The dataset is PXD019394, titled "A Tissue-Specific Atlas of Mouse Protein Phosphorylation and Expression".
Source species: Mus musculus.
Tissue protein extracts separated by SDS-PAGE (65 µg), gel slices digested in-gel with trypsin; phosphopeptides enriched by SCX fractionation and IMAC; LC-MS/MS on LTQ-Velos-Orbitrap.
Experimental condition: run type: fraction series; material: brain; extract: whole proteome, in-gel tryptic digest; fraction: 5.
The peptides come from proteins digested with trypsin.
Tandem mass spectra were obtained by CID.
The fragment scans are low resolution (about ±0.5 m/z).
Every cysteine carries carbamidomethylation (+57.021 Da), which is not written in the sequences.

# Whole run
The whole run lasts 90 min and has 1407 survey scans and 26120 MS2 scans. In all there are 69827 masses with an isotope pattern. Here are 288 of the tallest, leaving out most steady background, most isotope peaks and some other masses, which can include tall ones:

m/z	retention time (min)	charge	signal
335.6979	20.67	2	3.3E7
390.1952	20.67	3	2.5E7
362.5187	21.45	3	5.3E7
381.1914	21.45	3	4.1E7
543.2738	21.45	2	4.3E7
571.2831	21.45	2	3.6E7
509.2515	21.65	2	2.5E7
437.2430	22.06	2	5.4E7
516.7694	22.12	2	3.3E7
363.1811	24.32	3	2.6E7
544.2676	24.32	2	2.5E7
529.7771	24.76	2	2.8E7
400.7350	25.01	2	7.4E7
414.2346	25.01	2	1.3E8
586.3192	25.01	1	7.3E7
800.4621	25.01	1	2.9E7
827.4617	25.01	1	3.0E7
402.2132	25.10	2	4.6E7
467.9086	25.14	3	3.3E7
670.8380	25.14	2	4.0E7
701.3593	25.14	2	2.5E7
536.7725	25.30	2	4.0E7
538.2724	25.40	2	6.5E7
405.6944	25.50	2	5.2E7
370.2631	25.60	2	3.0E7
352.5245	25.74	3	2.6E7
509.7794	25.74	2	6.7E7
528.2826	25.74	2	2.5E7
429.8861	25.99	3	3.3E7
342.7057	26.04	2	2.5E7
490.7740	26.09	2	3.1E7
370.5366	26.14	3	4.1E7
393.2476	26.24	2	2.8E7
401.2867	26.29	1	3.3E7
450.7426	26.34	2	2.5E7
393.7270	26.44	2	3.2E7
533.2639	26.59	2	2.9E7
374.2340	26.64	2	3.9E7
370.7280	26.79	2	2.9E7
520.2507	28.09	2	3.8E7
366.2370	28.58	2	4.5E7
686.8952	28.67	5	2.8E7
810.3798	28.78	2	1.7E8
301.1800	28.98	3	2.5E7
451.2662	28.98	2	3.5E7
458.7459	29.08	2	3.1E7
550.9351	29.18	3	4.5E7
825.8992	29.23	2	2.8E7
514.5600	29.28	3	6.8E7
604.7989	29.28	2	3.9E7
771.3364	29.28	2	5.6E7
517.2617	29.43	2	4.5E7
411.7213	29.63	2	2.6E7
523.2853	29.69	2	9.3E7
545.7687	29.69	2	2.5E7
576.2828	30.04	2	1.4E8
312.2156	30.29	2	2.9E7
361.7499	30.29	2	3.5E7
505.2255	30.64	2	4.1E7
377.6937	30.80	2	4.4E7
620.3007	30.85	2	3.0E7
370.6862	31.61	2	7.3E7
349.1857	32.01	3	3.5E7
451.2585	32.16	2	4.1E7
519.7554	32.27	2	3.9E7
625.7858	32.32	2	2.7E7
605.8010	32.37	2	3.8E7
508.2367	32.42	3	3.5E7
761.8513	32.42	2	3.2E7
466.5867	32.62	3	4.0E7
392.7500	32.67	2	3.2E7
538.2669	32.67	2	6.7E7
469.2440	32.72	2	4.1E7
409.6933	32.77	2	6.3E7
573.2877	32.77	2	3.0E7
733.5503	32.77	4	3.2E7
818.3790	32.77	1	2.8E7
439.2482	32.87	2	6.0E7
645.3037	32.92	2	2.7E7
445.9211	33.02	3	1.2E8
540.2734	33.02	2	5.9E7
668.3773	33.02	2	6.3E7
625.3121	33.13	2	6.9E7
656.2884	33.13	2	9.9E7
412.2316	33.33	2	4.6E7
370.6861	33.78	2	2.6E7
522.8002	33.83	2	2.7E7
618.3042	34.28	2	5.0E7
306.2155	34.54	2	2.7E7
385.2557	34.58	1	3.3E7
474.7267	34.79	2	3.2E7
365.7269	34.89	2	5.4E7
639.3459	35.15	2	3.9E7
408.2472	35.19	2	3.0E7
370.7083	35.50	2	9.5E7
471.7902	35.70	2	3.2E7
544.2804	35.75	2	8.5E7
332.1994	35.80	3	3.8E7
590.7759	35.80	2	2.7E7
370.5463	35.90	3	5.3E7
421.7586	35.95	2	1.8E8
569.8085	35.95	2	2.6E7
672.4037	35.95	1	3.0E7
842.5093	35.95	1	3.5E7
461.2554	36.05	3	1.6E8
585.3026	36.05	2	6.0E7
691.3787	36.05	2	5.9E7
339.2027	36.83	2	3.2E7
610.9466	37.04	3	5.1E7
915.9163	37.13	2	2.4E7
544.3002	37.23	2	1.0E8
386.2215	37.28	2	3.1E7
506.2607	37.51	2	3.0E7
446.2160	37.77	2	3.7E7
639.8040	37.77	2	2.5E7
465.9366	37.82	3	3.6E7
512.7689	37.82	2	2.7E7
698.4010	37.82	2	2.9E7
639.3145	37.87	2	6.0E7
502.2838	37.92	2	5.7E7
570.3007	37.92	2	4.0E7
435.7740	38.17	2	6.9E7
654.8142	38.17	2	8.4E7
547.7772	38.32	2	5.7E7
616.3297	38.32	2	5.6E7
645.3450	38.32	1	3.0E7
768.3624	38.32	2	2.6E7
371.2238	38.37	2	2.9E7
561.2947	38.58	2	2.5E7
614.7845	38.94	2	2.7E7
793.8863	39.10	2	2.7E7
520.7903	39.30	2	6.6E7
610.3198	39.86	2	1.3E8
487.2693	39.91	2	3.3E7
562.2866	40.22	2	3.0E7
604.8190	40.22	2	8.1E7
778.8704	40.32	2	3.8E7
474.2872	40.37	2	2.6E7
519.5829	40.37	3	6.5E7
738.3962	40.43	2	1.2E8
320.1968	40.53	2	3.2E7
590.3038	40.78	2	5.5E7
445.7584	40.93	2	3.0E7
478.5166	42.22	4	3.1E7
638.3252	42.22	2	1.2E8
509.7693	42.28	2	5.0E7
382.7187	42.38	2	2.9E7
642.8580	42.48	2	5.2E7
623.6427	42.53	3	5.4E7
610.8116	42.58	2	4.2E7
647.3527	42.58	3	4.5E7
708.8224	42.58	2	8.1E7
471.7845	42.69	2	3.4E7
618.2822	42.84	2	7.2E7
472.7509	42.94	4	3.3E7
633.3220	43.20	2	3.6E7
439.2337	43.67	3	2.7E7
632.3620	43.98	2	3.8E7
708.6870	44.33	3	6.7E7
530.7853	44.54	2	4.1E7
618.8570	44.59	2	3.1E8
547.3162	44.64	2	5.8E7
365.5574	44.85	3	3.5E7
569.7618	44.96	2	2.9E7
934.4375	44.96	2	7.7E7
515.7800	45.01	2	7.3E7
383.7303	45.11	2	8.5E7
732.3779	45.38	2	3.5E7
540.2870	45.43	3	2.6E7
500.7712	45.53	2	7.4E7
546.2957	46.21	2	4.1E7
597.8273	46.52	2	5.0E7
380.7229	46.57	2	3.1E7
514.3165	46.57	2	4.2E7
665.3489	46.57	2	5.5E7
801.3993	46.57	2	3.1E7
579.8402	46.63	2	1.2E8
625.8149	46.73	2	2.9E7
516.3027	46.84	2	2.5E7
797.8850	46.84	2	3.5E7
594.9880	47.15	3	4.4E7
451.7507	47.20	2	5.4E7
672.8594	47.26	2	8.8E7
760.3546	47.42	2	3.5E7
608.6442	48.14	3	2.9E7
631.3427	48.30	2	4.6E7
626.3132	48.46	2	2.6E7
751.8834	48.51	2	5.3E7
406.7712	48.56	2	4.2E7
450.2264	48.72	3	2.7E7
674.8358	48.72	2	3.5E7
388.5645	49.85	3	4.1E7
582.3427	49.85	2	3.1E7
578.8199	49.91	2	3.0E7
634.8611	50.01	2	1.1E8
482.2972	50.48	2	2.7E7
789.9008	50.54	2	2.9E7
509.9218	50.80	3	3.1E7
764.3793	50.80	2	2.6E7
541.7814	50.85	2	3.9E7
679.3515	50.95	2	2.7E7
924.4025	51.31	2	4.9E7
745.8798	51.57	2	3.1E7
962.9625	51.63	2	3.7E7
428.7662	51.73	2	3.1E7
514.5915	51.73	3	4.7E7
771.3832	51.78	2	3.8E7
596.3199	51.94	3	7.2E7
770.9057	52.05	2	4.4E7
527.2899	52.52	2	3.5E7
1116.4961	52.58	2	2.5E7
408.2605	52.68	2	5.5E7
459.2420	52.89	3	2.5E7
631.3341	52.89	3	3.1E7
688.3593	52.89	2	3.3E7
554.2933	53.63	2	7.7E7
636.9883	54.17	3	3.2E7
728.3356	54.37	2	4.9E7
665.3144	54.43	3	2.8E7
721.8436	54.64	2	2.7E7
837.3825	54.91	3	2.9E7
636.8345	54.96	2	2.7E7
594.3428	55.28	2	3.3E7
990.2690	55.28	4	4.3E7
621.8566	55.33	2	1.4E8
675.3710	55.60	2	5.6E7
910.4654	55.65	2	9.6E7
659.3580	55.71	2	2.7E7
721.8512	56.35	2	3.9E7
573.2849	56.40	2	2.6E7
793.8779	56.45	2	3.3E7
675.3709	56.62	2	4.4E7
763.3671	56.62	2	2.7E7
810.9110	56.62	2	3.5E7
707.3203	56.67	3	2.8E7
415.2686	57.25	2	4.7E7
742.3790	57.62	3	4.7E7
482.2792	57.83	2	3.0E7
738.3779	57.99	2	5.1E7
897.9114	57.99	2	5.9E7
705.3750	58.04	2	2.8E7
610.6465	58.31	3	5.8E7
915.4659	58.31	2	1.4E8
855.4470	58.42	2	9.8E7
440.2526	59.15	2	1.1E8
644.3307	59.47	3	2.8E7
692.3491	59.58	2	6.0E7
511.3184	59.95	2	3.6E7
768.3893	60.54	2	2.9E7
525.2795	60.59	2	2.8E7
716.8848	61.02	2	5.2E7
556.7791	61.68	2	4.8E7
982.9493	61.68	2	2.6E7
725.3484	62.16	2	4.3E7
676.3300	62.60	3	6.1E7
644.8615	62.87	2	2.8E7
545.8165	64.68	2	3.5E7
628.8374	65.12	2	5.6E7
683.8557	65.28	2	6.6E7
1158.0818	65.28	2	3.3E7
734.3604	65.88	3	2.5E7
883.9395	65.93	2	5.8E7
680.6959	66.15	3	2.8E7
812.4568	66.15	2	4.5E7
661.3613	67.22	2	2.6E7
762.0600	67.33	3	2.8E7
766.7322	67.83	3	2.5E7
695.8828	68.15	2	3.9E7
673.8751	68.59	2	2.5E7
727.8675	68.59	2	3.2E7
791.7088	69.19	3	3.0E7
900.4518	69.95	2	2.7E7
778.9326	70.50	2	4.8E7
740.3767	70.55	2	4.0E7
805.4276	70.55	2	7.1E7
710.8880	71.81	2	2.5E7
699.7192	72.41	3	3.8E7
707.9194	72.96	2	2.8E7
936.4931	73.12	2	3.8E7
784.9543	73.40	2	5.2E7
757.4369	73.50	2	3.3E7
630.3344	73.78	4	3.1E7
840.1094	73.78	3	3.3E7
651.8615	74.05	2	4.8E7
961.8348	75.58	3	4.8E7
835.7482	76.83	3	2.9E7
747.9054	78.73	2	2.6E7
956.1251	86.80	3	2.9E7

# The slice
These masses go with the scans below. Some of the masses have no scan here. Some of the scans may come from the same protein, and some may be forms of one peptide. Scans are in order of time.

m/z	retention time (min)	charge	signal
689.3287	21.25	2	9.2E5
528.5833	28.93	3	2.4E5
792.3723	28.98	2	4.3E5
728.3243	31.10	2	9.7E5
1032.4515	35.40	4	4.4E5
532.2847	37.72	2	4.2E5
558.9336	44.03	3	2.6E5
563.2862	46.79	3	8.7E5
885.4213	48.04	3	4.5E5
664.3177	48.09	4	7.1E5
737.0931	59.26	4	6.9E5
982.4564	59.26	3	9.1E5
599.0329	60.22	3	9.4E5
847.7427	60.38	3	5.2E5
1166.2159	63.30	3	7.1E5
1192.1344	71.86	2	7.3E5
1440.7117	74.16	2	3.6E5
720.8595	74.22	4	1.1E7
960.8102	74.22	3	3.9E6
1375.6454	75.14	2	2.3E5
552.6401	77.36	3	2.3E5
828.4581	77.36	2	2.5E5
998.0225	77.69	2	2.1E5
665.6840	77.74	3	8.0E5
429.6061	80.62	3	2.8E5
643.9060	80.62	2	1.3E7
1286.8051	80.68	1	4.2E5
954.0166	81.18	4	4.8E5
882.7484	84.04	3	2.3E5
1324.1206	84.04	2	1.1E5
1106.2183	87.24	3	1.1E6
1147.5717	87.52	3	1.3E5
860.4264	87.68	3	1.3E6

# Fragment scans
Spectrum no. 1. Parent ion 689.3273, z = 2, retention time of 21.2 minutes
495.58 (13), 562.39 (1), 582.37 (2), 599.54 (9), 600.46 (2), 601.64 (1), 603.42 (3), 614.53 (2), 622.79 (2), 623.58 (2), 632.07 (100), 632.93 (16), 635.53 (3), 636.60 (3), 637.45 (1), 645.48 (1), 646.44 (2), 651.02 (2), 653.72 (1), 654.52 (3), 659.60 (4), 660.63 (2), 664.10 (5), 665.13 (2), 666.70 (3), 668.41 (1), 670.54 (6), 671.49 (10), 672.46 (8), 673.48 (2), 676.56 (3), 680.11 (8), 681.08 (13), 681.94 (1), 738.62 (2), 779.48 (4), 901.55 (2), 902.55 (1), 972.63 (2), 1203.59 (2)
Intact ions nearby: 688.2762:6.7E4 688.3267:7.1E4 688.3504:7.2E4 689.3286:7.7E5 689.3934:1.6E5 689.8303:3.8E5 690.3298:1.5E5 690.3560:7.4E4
Peak annotations: {"632.07": "y(12)++", "495.58": "y(9)++", "599.54": "y(6)", "680.11": "precursor-H2O++", "779.48": "b(7)", "603.42": "y(11)++", "738.62": "y(7)-NH3", "1203.59": "b(12)", "600.46": "y(6) M+1"}
Peptide matches:
  DGSEAYRPGAAQR	firm, 99%

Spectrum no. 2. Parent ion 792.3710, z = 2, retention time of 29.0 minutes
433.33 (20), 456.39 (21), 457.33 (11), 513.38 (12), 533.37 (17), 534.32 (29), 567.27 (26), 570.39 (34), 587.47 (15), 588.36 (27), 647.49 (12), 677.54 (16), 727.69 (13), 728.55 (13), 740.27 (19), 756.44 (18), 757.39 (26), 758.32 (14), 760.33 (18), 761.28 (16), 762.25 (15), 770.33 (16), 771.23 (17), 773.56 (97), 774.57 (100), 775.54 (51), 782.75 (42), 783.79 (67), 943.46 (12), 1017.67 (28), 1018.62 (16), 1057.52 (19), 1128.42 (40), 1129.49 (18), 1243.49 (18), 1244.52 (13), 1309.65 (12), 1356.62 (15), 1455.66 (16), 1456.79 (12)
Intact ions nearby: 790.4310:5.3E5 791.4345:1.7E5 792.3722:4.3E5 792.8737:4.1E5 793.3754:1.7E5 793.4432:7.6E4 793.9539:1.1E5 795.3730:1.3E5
Peak annotations: {"783.79": "precursor-H2O++", "1128.42": "y(9)", "1017.67": "b(9)", "567.27": "y(4)", "456.39": "b(4)", "1057.52": "y(8)", "1129.49": "y(9) M+1", "1243.49": "y(10)", "1455.66": "y(12)", "1018.62": "b(9) M+1", "1356.62": "y(11)", "1244.52": "y(10) M+1", "728.55": "y(12)++", "1456.79": "y(12) M+1", "1309.65": "b(11)", "943.46": "y(7)"}
Peptide matches:
  KVLDANTCDYEQK	firm, 99%

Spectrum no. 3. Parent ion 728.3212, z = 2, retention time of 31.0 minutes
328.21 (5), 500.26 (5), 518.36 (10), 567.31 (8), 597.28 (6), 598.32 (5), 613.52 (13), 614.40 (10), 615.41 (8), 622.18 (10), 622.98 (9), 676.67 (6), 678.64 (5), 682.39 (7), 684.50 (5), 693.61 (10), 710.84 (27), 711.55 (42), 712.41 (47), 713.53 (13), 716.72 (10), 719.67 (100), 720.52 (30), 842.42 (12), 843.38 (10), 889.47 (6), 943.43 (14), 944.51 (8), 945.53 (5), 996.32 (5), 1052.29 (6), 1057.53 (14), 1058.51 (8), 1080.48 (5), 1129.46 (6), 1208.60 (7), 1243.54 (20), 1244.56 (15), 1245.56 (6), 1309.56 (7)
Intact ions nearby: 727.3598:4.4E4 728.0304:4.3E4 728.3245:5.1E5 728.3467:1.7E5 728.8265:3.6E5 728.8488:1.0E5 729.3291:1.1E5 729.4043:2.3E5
Relative to scan 2, the neutral mass is about 128.10 Da lighter. Recurring here: scan 2's y(4), y(7), y(8) and y(10). Shifted by that mass: scan 2's b(4) to 328.21 (b(3) here), b(9) to 889.47 (b(8) here).
Peak annotations: {"719.67": "precursor-H2O++", "1243.54": "y(10)", "1244.56": "y(10) M+1", "1057.53": "y(8)", "943.43": "y(7)", "613.52": "y(10)-H2O++", "842.42": "y(6)", "622.18": "y(10)++", "614.40": "b(6)", "944.51": "y(7) M+1", "1058.51": "y(8) M+1", "567.31": "y(4)", "682.39": "y(5)", "1309.56": "b(11)", "889.47": "b(8)", "597.28": "b(6)-NH3", "328.21": "b(3)"}
Peptide matches:
  VLDANTCDYEQK	firm, 99%

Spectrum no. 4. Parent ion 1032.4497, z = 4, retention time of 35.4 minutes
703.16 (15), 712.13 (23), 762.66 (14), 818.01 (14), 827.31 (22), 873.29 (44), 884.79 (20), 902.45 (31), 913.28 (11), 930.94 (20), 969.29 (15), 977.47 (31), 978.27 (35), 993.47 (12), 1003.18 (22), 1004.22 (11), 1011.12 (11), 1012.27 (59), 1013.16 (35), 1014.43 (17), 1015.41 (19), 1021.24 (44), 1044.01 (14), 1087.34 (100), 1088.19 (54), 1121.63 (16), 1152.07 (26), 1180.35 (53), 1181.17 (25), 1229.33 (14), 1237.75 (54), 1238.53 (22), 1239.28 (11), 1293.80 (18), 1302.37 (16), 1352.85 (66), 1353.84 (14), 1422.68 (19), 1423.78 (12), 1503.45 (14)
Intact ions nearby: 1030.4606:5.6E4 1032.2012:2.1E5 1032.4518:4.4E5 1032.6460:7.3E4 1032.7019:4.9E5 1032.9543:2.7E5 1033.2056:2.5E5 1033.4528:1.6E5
Peak annotations: {"1087.34": "y(20)++", "1352.85": "y(25)++", "1180.35": "y(22)++", "1021.24": "b(19)++", "902.45": "y(25)+++", "977.47": "b(18)++", "1152.07": "y(21)++", "712.13": "b(13)++", "1003.18": "y(28)+++", "884.79": "b(16)++", "930.94": "y(17)++", "1422.68": "b(13)", "1293.80": "y(24)-H2O++", "1121.63": "b(10)", "1044.01": "y(19)++", "762.66": "b(14)++ or y(21)-H2O+++", "1423.78": "b(13) M+1", "993.47": "b(9)", "913.28": "b(17)++"}
Peptide matches:
  HQPGQESTQQSDVTEDGESPEDPSGTEGQ[Deamidated]LSEEEKPEK	fair, 65%

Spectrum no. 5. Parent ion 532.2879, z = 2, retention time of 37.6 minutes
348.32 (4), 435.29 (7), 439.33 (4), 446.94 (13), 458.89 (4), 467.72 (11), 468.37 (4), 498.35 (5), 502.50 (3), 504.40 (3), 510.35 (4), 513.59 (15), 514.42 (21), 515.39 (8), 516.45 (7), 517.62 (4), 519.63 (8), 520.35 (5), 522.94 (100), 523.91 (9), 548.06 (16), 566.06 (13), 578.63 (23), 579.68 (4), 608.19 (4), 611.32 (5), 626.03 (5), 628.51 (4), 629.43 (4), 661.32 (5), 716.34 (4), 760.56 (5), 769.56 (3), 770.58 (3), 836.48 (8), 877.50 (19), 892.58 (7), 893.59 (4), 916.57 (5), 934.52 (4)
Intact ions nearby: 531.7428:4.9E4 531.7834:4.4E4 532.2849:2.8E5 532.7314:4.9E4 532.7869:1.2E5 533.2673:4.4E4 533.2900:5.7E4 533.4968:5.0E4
Peak annotations: {"522.94": "precursor-H2O++", "877.50": "y(8)", "548.06": "y(5)", "435.29": "y(4)", "611.32": "b(6)-H2O", "498.35": "b(5)-H2O", "661.32": "y(6)", "348.32": "y(3)", "716.34": "b(7)"}
Peptide matches:
  SVSELLSNSK	firm, 99%

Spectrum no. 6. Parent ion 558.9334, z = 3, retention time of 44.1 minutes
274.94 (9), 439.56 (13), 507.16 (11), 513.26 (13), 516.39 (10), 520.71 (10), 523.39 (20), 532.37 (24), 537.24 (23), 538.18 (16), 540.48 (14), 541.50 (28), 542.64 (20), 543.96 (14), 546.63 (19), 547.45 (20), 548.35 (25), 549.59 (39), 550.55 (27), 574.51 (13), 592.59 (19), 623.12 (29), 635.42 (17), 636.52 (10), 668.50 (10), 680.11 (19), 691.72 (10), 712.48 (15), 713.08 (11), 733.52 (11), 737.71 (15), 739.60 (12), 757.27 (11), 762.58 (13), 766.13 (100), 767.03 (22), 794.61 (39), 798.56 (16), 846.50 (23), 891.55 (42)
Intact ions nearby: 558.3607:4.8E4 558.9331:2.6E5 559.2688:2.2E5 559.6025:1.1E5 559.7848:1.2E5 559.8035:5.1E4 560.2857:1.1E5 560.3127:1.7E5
Peak annotations: {"766.13": "y(13)++", "794.61": "y(14)++", "623.12": "y(10)++", "548.35": "y(4)", "680.11": "y(11)++", "635.42": "y(5)", "798.56": "y(6)", "737.71": "y(12)++", "574.51": "y(9)++", "439.56": "b(9)++", "668.50": "b(13)-H2O++", "636.52": "y(5) M+1", "520.71": "b(10)++", "274.94": "y(4)++"}
Peptide matches:
  SGGDNPHVLYSPEFR	firm, 99%

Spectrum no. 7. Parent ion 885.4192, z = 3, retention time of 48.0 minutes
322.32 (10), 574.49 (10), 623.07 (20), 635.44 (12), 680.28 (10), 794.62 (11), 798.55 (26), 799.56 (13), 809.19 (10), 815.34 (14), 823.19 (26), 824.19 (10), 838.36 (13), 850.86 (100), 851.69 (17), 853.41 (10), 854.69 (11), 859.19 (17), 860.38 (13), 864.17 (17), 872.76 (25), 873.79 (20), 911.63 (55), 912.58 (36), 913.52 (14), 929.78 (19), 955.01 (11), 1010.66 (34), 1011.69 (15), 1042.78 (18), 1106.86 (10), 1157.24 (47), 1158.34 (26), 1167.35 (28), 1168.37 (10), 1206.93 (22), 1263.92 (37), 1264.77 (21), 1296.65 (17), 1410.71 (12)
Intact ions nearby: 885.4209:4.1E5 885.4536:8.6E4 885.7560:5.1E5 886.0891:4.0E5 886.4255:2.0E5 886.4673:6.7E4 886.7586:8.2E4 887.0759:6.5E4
Relative to scan 6, this peptide measures about 979.46 Da heavier. The peaks in common include scan 6's y(5), y(6), y(9)++, y(10)++, y(11)++ and y(14)++.
Peak annotations: {"911.63": "y(7)", "1157.24": "y(21)++", "1263.92": "y(23)++", "912.58": "y(7) M+1", "1010.66": "y(8)", "1167.35": "b(22)++", "798.55": "y(6)", "823.19": "b(16)++", "872.76": "b(17)++", "1206.93": "y(22)++", "623.07": "y(10)++", "1296.65": "b(13)", "1011.69": "y(8) M+1", "838.36": "y(15)++", "799.56": "y(6) M+1", "1410.71": "b(14)", "635.44": "y(5)", "794.62": "y(14)++", "955.01": "y(17)++", "574.49": "y(9)++", "322.32": "y(2)", "1106.86": "y(20)++", "680.28": "y(11)++"}
Peptide matches:
  KNVTESSSFSGGDNPHVLYSPEFR	firm, 99%

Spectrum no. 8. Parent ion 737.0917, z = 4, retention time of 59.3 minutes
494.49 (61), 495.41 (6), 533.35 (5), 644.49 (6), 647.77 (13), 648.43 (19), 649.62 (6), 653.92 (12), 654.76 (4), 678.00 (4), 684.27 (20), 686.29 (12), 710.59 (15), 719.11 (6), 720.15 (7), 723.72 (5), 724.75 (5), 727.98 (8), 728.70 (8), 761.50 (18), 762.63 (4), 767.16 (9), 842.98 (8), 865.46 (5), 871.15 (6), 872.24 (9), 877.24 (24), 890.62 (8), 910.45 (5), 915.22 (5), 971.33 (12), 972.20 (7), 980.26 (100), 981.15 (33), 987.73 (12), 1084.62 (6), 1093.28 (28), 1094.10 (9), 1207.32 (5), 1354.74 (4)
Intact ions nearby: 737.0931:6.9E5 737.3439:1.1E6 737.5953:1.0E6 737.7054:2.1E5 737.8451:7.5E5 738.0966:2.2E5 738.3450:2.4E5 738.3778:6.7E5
Peak annotations: {"980.26": "b(16)++", "494.49": "y(9)++", "1093.28": "b(18)++", "877.24": "y(23)+++", "684.27": "y(12)++", "648.43": "y(6)", "761.50": "y(7)", "686.29": "b(17)+++", "653.92": "b(16)+++", "987.73": "y(9)", "971.33": "b(16)-H2O++", "767.16": "b(19)+++", "872.24": "b(14)++", "890.62": "y(8)", "649.62": "y(6) M+1", "1207.32": "b(20)++", "533.35": "y(5)", "678.00": "b(11)++", "762.63": "y(7) M+1", "1354.74": "b(11)"}
Peptide matches:
  WMNVGHEEEELKPYSEPELDLSDAK	firm, 99%

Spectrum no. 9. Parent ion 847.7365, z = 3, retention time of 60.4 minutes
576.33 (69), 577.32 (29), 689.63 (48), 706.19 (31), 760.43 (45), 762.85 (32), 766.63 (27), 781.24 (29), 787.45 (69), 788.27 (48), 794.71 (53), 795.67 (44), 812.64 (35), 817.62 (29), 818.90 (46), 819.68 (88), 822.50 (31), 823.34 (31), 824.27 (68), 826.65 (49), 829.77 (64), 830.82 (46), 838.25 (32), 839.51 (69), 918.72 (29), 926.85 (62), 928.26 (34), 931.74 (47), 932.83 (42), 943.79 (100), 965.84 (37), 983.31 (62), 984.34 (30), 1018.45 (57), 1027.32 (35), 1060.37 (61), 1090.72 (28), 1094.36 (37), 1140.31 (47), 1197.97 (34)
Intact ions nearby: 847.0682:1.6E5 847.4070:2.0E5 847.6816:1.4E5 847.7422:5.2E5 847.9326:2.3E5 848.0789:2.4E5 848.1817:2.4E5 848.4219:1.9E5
Peak annotations: {"576.33": "y(5)", "926.85": "y(16)++ or b(16)++", "1018.45": "y(9)", "689.63": "y(6) or b(6)", "760.43": "y(7)", "1027.32": "b(18)++", "1197.97": "b(21)++", "577.32": "y(5) M+1", "817.62": "b(7)", "1090.72": "b(10)", "766.63": "y(20)-H2O+++"}
Peptide matches:
  LIEPHVQASN[Deamidated]SCWEEAISQVDK	fair, 80%
  LIEPHVQ[Deamidated]ASNSCWEEAISQVDK	speculative, 10%
Positional isomers that this scan does not fully resolve.

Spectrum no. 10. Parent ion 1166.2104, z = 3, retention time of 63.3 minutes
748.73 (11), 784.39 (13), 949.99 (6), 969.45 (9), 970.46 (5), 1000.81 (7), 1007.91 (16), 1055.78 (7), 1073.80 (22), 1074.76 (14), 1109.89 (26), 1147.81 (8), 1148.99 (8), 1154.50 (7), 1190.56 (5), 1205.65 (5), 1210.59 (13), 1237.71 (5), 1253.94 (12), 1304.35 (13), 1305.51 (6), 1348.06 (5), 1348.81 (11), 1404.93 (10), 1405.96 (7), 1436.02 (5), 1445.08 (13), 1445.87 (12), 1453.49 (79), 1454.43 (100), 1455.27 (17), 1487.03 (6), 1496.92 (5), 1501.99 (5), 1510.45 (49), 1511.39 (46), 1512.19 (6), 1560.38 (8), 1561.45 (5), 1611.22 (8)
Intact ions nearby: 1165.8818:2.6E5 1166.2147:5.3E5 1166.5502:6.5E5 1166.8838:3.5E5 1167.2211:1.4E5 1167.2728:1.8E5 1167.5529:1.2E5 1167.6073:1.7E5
Peak annotations: {"1453.49": "y(26)++", "1510.45": "y(27)++", "1073.80": "y(19)++", "1007.91": "y(27)+++", "1210.59": "y(21)++", "784.39": "b(7)-H2O or y(14)++", "1253.94": "y(22)++", "1404.93": "y(25)++", "969.45": "y(26)+++", "1611.22": "y(29)++", "1560.38": "y(28)++", "949.99": "y(17)++", "1496.92": "y(13)", "1348.06": "y(24)++"}
Peptide matches:
  FETVNPNSTSSWFTESDAPQTSVTHVTQ[Deamidated]LER	tentative, 40%
  FETVNPNSTSSWFTESDAPQ[Deamidated]TSVTHVTQLER	tentative, 40%
Positional isomers that this scan does not fully resolve.

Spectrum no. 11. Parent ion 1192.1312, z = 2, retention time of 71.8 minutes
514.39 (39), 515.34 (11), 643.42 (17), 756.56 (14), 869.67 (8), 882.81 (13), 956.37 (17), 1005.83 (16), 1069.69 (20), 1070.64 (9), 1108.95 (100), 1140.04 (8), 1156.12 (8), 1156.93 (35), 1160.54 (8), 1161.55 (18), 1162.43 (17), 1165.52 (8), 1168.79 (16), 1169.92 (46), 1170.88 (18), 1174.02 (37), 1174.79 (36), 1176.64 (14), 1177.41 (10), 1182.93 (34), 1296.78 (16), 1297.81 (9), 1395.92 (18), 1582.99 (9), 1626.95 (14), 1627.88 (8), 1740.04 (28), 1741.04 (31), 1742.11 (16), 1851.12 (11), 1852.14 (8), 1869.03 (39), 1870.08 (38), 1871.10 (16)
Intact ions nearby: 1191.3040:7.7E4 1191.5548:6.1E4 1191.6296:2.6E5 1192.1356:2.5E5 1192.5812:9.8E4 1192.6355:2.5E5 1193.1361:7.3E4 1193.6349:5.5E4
Peak annotations: {"1869.03": "y(16)", "514.39": "b(4)", "1870.08": "y(16) M+1", "1182.93": "precursor-H2O++", "1741.04": "y(15) M+1", "1740.04": "y(15)", "1069.69": "y(9)", "1395.92": "y(12)", "643.42": "b(5)", "956.37": "b(16)++", "1005.83": "b(17)++", "1168.79": "y(10)", "1296.78": "y(11)", "756.56": "y(6)", "1626.95": "b(14)", "882.81": "b(15)++", "1851.12": "y(16)-H2O", "515.34": "b(4) M+1", "1297.81": "y(11) M+1", "1070.64": "y(9) M+1", "1627.88": "b(14) M+1", "1852.14": "y(16)-H2O M+1", "869.67": "y(7)"}
Peptide matches:
  LREDEGTWVQVSLLHFVPTR at M+1	good, 95%

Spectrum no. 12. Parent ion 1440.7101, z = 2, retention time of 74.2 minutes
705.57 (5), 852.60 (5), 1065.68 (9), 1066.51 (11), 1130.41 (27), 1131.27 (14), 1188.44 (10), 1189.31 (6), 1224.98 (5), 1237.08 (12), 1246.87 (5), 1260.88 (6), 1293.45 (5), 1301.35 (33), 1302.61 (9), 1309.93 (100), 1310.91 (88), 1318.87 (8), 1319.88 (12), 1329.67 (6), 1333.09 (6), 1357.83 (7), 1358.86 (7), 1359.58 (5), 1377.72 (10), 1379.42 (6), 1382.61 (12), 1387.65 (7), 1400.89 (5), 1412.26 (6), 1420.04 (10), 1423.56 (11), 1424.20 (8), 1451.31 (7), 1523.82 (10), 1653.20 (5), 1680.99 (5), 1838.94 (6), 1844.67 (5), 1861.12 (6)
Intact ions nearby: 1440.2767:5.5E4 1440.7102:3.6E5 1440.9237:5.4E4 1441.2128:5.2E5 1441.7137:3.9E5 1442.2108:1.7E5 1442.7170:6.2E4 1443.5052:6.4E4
Peak annotations: {"1309.93": "y(22)++", "1130.41": "y(19)++", "1188.44": "b(10)", "1523.82": "b(13)", "1065.68": "y(18)++", "1357.83": "y(11)", "1358.86": "y(11) M+1", "1189.31": "b(10) M+1", "1861.12": "y(16)", "852.60": "y(7)", "705.57": "y(6)"}
Peptide matches:
  FDFPDELRPAVVHGVWYFNSPYPK	good, 90%

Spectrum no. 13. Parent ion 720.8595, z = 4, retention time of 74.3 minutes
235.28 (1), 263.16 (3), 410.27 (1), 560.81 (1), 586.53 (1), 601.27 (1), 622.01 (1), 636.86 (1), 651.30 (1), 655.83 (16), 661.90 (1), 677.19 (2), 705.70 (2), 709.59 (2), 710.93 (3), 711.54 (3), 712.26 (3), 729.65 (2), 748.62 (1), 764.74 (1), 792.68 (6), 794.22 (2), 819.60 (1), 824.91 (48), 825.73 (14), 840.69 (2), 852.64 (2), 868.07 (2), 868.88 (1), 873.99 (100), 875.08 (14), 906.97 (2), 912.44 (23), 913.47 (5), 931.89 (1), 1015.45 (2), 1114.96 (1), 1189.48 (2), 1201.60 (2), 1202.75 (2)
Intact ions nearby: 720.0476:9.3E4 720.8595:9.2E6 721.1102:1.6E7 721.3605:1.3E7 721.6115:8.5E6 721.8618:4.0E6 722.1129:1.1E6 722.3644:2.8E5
Peak annotations: {"824.91": "y(21)+++", "912.44": "b(23)+++", "710.93": "y(18)+++", "263.16": "b(2)", "852.64": "y(7)", "1015.45": "y(8)"}
Peptide matches:
  FDFPDELRPAVVHGVWYFNSPYPK	firm, 99%

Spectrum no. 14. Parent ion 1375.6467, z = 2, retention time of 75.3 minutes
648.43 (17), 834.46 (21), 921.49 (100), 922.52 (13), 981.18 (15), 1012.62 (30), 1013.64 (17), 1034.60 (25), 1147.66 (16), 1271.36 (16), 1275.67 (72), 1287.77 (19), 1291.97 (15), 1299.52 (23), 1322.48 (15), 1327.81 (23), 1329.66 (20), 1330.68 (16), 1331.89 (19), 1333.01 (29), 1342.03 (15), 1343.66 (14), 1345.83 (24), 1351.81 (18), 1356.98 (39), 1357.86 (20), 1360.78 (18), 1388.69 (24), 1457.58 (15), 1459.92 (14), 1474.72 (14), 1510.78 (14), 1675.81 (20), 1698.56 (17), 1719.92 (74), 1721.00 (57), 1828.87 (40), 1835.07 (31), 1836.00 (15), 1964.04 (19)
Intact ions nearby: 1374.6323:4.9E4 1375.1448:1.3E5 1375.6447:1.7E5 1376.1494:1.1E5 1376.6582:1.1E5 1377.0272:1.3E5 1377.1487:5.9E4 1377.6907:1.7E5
Peak annotations: {"921.49": "y(7)", "1719.92": "y(14)", "1275.67": "y(10)", "1721.00": "y(14) M+1", "1828.87": "b(16)", "1835.07": "y(15)", "1012.62": "b(9)-H2O", "1034.60": "y(8)", "1388.69": "y(11)", "834.46": "y(6)", "1964.04": "y(16)", "648.43": "y(5)", "1013.64": "b(9)-H2O M+1", "1147.66": "y(9)", "1836.00": "y(15) M+1", "1459.92": "y(12)", "1343.66": "b(12)-H2O", "1474.72": "b(13)", "922.52": "y(7) M+1"}
Peptide matches:
  QNTDIVDEDPYAIQIISWCPESR at M+1	firm, 99%

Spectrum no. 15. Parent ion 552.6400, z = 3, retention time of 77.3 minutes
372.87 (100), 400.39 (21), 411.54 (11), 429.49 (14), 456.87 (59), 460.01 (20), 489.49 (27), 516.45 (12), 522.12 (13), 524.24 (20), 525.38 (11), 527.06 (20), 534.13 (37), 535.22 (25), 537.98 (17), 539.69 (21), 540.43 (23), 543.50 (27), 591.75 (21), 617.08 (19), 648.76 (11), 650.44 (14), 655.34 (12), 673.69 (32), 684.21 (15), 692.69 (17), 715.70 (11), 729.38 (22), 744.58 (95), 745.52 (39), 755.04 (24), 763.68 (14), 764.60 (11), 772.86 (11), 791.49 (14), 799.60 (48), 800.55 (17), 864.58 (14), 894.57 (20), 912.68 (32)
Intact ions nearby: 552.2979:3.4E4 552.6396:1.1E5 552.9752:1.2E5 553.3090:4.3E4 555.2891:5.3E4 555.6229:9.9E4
Peak annotations: {"673.69": "b(12)++", "489.49": "y(8)++", "617.08": "b(11)++", "791.49": "b(7)", "864.58": "y(7)", "650.44": "y(5)"}
Peptide matches:
  FWDASAITLQVLYK at M+1	fair, 65%

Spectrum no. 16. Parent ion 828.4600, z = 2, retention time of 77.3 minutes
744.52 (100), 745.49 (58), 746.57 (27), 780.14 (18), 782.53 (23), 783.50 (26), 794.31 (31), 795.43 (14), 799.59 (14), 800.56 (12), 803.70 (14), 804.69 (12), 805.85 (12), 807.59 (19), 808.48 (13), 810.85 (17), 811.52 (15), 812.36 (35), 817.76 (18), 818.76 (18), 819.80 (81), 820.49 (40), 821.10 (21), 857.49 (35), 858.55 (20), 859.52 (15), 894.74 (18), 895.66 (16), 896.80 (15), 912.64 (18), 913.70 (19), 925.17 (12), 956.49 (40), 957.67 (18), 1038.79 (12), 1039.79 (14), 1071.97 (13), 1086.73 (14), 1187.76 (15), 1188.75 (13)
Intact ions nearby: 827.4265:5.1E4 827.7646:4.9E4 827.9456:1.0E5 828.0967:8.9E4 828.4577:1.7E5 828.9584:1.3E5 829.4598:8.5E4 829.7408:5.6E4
Peak annotations: {"744.52": "y(6)", "819.80": "precursor-H2O++", "745.49": "y(6) M+1", "956.49": "y(8)", "857.49": "y(7)", "782.53": "b(7)-NH3", "858.55": "y(7) M+1", "912.64": "b(8)", "957.67": "y(8) M+1", "799.59": "b(7)"}
Peptide matches:
  QEVLTEVIPMLEVR	tentative, 60%

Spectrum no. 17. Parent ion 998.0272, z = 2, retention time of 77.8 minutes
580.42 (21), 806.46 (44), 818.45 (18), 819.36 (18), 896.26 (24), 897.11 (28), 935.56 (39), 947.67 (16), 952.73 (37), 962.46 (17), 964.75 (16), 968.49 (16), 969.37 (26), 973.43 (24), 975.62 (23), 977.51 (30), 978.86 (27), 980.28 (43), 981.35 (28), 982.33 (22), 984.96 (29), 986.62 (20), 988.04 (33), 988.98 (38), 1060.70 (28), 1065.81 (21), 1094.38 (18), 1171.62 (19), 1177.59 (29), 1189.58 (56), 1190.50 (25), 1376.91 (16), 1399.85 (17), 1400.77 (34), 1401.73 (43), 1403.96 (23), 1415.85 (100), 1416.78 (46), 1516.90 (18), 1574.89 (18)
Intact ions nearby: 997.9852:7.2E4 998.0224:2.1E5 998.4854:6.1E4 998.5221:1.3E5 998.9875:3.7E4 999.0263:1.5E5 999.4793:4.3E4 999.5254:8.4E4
Peak annotations: {"1415.85": "y(12)", "1189.58": "y(10)", "1416.78": "y(12) M+1", "806.46": "b(6)", "935.56": "b(7)", "988.98": "precursor-H2O++", "1177.59": "b(9)", "1060.70": "y(9)", "1190.50": "y(10) M+1", "1403.96": "b(11)", "580.42": "b(4)", "1171.62": "y(10)-H2O", "818.45": "y(7)", "1516.90": "b(12)", "947.67": "y(8)"}
Peptide matches:
  YLFRPEEIELLICGSR	good, 90%

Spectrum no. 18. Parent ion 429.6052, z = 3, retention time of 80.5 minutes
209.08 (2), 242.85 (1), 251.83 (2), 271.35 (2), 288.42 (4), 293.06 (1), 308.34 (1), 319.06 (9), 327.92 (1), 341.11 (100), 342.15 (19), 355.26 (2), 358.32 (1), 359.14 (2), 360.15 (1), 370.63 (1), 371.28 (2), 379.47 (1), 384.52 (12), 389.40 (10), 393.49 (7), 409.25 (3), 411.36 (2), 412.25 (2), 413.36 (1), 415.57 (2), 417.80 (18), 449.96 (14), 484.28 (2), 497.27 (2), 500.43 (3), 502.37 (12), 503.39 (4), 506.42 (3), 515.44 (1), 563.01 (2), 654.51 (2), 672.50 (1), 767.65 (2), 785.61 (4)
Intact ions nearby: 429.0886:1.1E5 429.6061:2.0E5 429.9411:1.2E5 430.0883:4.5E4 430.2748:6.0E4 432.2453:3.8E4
Peak annotations: {"449.96": "b(9)++ or y(8)-H2O++", "384.52": "b(8)-H2O++", "502.37": "y(4)", "389.40": "y(3)", "503.39": "y(4) M+1", "785.61": "b(8)", "288.42": "y(2)", "500.43": "b(10)++", "506.42": "y(9)-H2O++", "484.28": "b(5)", "767.65": "b(8)-H2O"}
Peptide matches:
  SGLLLTSILTIR	firm, 99%

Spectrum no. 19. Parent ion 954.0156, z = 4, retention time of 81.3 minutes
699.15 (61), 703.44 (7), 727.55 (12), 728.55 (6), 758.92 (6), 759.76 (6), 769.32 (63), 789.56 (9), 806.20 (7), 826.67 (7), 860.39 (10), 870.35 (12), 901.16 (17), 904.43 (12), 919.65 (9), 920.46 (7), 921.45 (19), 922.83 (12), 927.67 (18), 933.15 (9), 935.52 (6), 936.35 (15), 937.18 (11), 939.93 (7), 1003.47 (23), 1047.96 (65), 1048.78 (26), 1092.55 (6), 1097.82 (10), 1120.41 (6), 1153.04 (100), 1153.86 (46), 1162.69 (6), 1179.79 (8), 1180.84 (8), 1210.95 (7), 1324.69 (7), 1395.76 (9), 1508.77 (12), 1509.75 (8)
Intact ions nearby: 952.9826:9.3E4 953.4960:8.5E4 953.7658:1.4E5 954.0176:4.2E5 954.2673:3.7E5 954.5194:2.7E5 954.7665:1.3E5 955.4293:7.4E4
Peak annotations: {"1153.04": "y(21)++", "1047.96": "y(19)++", "769.32": "y(7)", "699.15": "y(19)+++", "921.45": "b(9)", "904.43": "b(9)-NH3", "1508.77": "b(15)", "1097.82": "y(31)+++", "1509.75": "b(15) M+1", "1324.69": "y(25)++"}
Peptide matches:
  LSSSFGNLDPFGTGQPLPPLQIPQQSAQHSIVLPLK at M+1	speculative, 25%
  LSSSFGNLDPFGTGQPLPPLQ[Deamidated]IPQQSAQHSIVLPLK	speculative, 5%
  LSSSFGNLDPFGTGQPLPPLQIPQQ[Deamidated]SAQHSIVLPLK	speculative, 5%
  LSSSFGNLDPFGTGQPLPPLQIPQQSAQ[Deamidated]HSIVLPLK	speculative, 5%

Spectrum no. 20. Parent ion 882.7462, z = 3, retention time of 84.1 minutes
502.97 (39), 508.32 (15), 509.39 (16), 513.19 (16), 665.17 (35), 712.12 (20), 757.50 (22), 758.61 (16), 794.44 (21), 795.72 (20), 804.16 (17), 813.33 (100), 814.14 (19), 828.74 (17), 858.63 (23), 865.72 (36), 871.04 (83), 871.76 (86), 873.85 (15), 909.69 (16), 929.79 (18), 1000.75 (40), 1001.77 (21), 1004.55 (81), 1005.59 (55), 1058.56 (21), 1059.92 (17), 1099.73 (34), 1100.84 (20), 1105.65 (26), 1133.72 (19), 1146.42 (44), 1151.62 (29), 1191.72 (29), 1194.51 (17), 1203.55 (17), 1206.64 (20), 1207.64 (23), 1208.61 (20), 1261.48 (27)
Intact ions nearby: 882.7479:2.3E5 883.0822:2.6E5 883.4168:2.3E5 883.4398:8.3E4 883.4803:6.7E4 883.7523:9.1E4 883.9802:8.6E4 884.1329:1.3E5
Peak annotations: {"813.33": "b(14)-H2O++", "1004.55": "y(9)", "1005.59": "y(9) M+1", "502.97": "y(9)++", "665.17": "y(6)", "1105.65": "y(10)", "794.44": "y(7)", "712.12": "b(12)-H2O++", "1206.64": "y(11)", "513.19": "b(4)"}
Peptide matches:
  FFAFWGQDLNTLTTPLECGGESR	good, 90%

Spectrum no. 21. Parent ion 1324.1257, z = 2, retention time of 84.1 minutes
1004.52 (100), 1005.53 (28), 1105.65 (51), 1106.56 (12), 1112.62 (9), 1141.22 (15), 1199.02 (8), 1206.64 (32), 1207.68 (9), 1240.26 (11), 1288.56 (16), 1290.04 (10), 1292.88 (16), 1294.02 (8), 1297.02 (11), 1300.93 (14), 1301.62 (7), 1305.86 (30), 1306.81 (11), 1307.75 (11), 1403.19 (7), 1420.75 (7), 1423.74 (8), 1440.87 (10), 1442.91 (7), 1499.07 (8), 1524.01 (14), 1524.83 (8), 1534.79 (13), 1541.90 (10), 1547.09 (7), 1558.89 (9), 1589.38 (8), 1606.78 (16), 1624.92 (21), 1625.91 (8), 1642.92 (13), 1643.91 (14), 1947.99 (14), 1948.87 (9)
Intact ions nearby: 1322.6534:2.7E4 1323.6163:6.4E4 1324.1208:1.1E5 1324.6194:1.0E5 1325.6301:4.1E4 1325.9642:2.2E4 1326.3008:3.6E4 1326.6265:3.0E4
Peak annotations: {"1004.52": "y(9)", "1105.65": "y(10)", "1206.64": "y(11)", "1005.53": "y(9) M+1", "1624.92": "b(14)-H2O", "1141.22": "y(20)++", "1643.91": "b(14) M+1", "1947.99": "y(18)", "1534.79": "y(14)", "1642.92": "b(14)", "1106.56": "y(10) M+1", "1440.87": "b(12)", "1541.90": "b(13)", "1207.68": "y(11) M+1", "1112.62": "b(9)", "1948.87": "y(18) M+1", "1625.91": "b(14)-H2O M+1", "1423.74": "b(12)-NH3", "1301.62": "y(12)-H2O", "1420.75": "y(13)"}
Peptide matches:
  FFAFWGQDLNTLTTPLECGGESR at M+1	good, 90%

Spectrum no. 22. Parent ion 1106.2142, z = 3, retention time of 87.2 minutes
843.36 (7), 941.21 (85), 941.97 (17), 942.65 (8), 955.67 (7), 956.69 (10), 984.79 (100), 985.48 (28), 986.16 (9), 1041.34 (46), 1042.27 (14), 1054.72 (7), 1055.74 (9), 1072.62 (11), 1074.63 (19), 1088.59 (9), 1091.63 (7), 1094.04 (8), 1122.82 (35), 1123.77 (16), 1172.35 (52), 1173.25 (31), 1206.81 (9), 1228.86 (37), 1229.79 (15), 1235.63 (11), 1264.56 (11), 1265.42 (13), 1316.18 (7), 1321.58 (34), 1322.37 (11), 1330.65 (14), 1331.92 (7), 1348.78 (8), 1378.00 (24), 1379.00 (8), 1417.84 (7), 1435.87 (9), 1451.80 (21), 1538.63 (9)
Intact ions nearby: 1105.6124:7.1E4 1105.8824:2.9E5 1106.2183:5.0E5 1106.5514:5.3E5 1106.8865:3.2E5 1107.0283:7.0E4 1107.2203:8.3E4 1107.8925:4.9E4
Peak annotations: {"984.79": "y(16)++", "941.21": "y(15)++", "1172.35": "y(19)++", "1041.34": "y(17)++", "1228.86": "y(20)++", "1122.82": "y(18)++", "1321.58": "y(22)++", "1378.00": "y(23)++", "1451.80": "y(24)++", "1330.65": "b(12)-H2O", "1072.62": "b(10)", "1235.63": "b(11)", "1435.87": "b(13)", "1348.78": "b(12)", "1417.84": "b(13)-H2O", "1331.92": "b(12)-NH3", "955.67": "b(9)-H2O"}
Peptide matches:
  LETAFLNALVYLSPNVECDLTYHN[Deamidated]VYTR	tentative, 45%
  LETAFLNALVYLSPN[Deamidated]VECDLTYHNVYTR	speculative, 35%
Positional isomers that this scan does not fully resolve.

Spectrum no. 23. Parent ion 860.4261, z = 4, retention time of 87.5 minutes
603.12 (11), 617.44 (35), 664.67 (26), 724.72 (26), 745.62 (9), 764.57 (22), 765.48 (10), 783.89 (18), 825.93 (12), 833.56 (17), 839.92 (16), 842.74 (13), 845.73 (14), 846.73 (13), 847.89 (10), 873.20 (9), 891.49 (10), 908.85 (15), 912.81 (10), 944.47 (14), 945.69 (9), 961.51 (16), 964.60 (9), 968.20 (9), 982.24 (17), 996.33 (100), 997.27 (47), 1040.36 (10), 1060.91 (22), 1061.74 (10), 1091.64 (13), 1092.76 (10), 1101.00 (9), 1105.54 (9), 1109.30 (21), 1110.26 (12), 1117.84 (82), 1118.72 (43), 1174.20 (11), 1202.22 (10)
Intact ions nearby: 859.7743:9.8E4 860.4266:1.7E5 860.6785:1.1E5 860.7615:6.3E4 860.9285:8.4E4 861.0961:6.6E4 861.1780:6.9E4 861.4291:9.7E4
Peak annotations: {"996.33": "y(16)++", "1117.84": "y(18)++", "1060.91": "y(17)++", "944.47": "b(8) or b(16)++", "1091.64": "b(9)", "603.12": "b(10)++", "891.49": "y(14)++", "1092.76": "b(9) M+1"}
Peptide matches:
  KPLISFEEFINEPLN[Deamidated]DVLEM[Oxidation]DKDYTFFK	fair, 70%
  KPLISFEEFINEPLNDVLEM[Oxidation]DKDYTFFK at M+1	speculative, 10%
  KPLISFEEFIN[Deamidated]EPLNDVLEM[Oxidation]DKDYTFFK	speculative, 5%
A deamidated peptide is hard to tell from a heavier isotope of the unmodified one.

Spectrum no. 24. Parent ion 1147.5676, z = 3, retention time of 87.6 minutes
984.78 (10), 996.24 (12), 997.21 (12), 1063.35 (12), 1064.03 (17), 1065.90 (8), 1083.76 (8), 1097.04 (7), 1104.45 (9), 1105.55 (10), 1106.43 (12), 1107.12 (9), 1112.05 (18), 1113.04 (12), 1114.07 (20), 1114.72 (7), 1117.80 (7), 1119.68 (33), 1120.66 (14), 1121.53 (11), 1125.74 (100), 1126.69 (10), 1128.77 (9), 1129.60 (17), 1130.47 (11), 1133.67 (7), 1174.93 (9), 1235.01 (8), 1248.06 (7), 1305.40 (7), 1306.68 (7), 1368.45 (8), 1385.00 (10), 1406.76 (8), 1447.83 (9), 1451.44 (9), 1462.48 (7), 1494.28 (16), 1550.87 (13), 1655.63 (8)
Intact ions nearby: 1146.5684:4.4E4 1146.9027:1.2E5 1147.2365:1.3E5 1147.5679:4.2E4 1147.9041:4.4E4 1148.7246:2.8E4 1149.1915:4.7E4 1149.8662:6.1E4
Peak annotations: {"1494.28": "y(24)++", "1550.87": "y(25)++", "1063.35": "y(8)", "1447.83": "b(12)", "1104.45": "y(27)+++", "1174.93": "y(19)++", "1655.63": "y(27)++", "1248.06": "y(20)++"}
Peptide matches:
  KPLISFEEFINEPLN[Deamidated]DVLEM[Oxidation]DKDYTFFK at M+2	tentative, 50%
  KPLISFEEFIN[Deamidated]EPLNDVLEM[Oxidation]DKDYTFFK at M+2	speculative, 10%

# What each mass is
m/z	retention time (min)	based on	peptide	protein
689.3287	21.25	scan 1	DGSEAYRPGAAQR	Mark1
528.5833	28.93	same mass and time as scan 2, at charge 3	KVLDANTCDYEQK	Mark1
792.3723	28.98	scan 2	KVLDANTCDYEQK	Mark1
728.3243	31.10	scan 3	VLDANTCDYEQK	Mark1
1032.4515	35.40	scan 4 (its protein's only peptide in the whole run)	HQPGQESTQQSDVTEDGESPEDPSGTEGQ[Deamidated]LSEEEKPEK (uncertain)	Bscl2, if the peptide is right (rests on one peptide)
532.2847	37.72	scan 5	SVSELLSNSK	Hace1
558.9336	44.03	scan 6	SGGDNPHVLYSPEFR	Mag
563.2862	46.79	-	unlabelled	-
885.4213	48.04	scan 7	KNVTESSSFSGGDNPHVLYSPEFR	Mag
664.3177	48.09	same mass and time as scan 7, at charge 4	KNVTESSSFSGGDNPHVLYSPEFR	Mag
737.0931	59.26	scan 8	WMNVGHEEEELKPYSEPELDLSDAK	Mark1
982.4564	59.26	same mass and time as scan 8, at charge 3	WMNVGHEEEELKPYSEPELDLSDAK	Mark1
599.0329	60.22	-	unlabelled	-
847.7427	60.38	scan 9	LIEPHVQASN[Deamidated]SCWEEAISQVDK (site uncertain)	Vezt
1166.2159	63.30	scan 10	FETVNPNSTSSWFTESDAPQTSVTHVTQ[Deamidated]LER (only a guess)	Map4k3, if the peptide is right
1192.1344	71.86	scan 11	LREDEGTWVQVSLLHFVPTR at M+1	Mag
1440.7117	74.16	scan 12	FDFPDELRPAVVHGVWYFNSPYPK	Mag
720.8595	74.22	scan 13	FDFPDELRPAVVHGVWYFNSPYPK	Mag
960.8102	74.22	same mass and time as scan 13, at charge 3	FDFPDELRPAVVHGVWYFNSPYPK	Mag
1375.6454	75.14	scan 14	QNTDIVDEDPYAIQIISWCPESR at M+1	Stxbp5
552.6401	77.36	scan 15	FWDASAITLQVLYK at M+1 (uncertain)	Stxbp5, if the peptide is right
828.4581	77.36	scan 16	QEVLTEVIPMLEVR (uncertain)	Stxbp5, if the peptide is right
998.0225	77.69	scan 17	YLFRPEEIELLICGSR	Ube3a
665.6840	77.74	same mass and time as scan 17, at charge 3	YLFRPEEIELLICGSR	Ube3a
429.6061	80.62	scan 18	SGLLLTSILTIR	Mag
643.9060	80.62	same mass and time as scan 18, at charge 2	SGLLLTSILTIR	Mag
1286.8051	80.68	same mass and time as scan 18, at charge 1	SGLLLTSILTIR	Mag
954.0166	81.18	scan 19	LSSSFGNLDPFGTGQPLPPLQIPQQSAQHSIVLPLK at M+1 (only a guess)	Sec31a, if the peptide is right
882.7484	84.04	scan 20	FFAFWGQDLNTLTTPLECGGESR	Pdpr
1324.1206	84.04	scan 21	FFAFWGQDLNTLTTPLECGGESR at M+1	Pdpr
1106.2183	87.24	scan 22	LETAFLNALVYLSPNVECDLTYHN[Deamidated]VYTR (only a guess)	Ube3a, if the peptide is right
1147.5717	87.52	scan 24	KPLISFEEFINEPLN[Deamidated]DVLEM[Oxidation]DKDYTFFK at M+2 (only a guess)	Ube3a, if the peptide is right
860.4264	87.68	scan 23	KPLISFEEFINEPLN[Deamidated]DVLEM[Oxidation]DKDYTFFK (uncertain)	Ube3a

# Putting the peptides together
- Scans 1, 2, 3 and 8: 4 peptides of Serine/threonine-protein kinase MARK1 (Mark1, Q8VHJ5). These scans cover residues 310-334, 571-583 and 723-735 of its 795 residues.
- Scans 6, 7, 11, 12, 13 and 18: 5 peptides of Myelin-associated glycoprotein (Mag, P20917). These scans cover residues 44-67, 189-208, 466-477 and 540-563 of its 627 residues.
- Scans 17 and 23: 2 peptides of Ubiquitin-protein ligase E3A (Ube3a, O08759). These scans cover residues 436-463 and 743-758 of its 870 residues. Scans 22 and 24 may belong here too.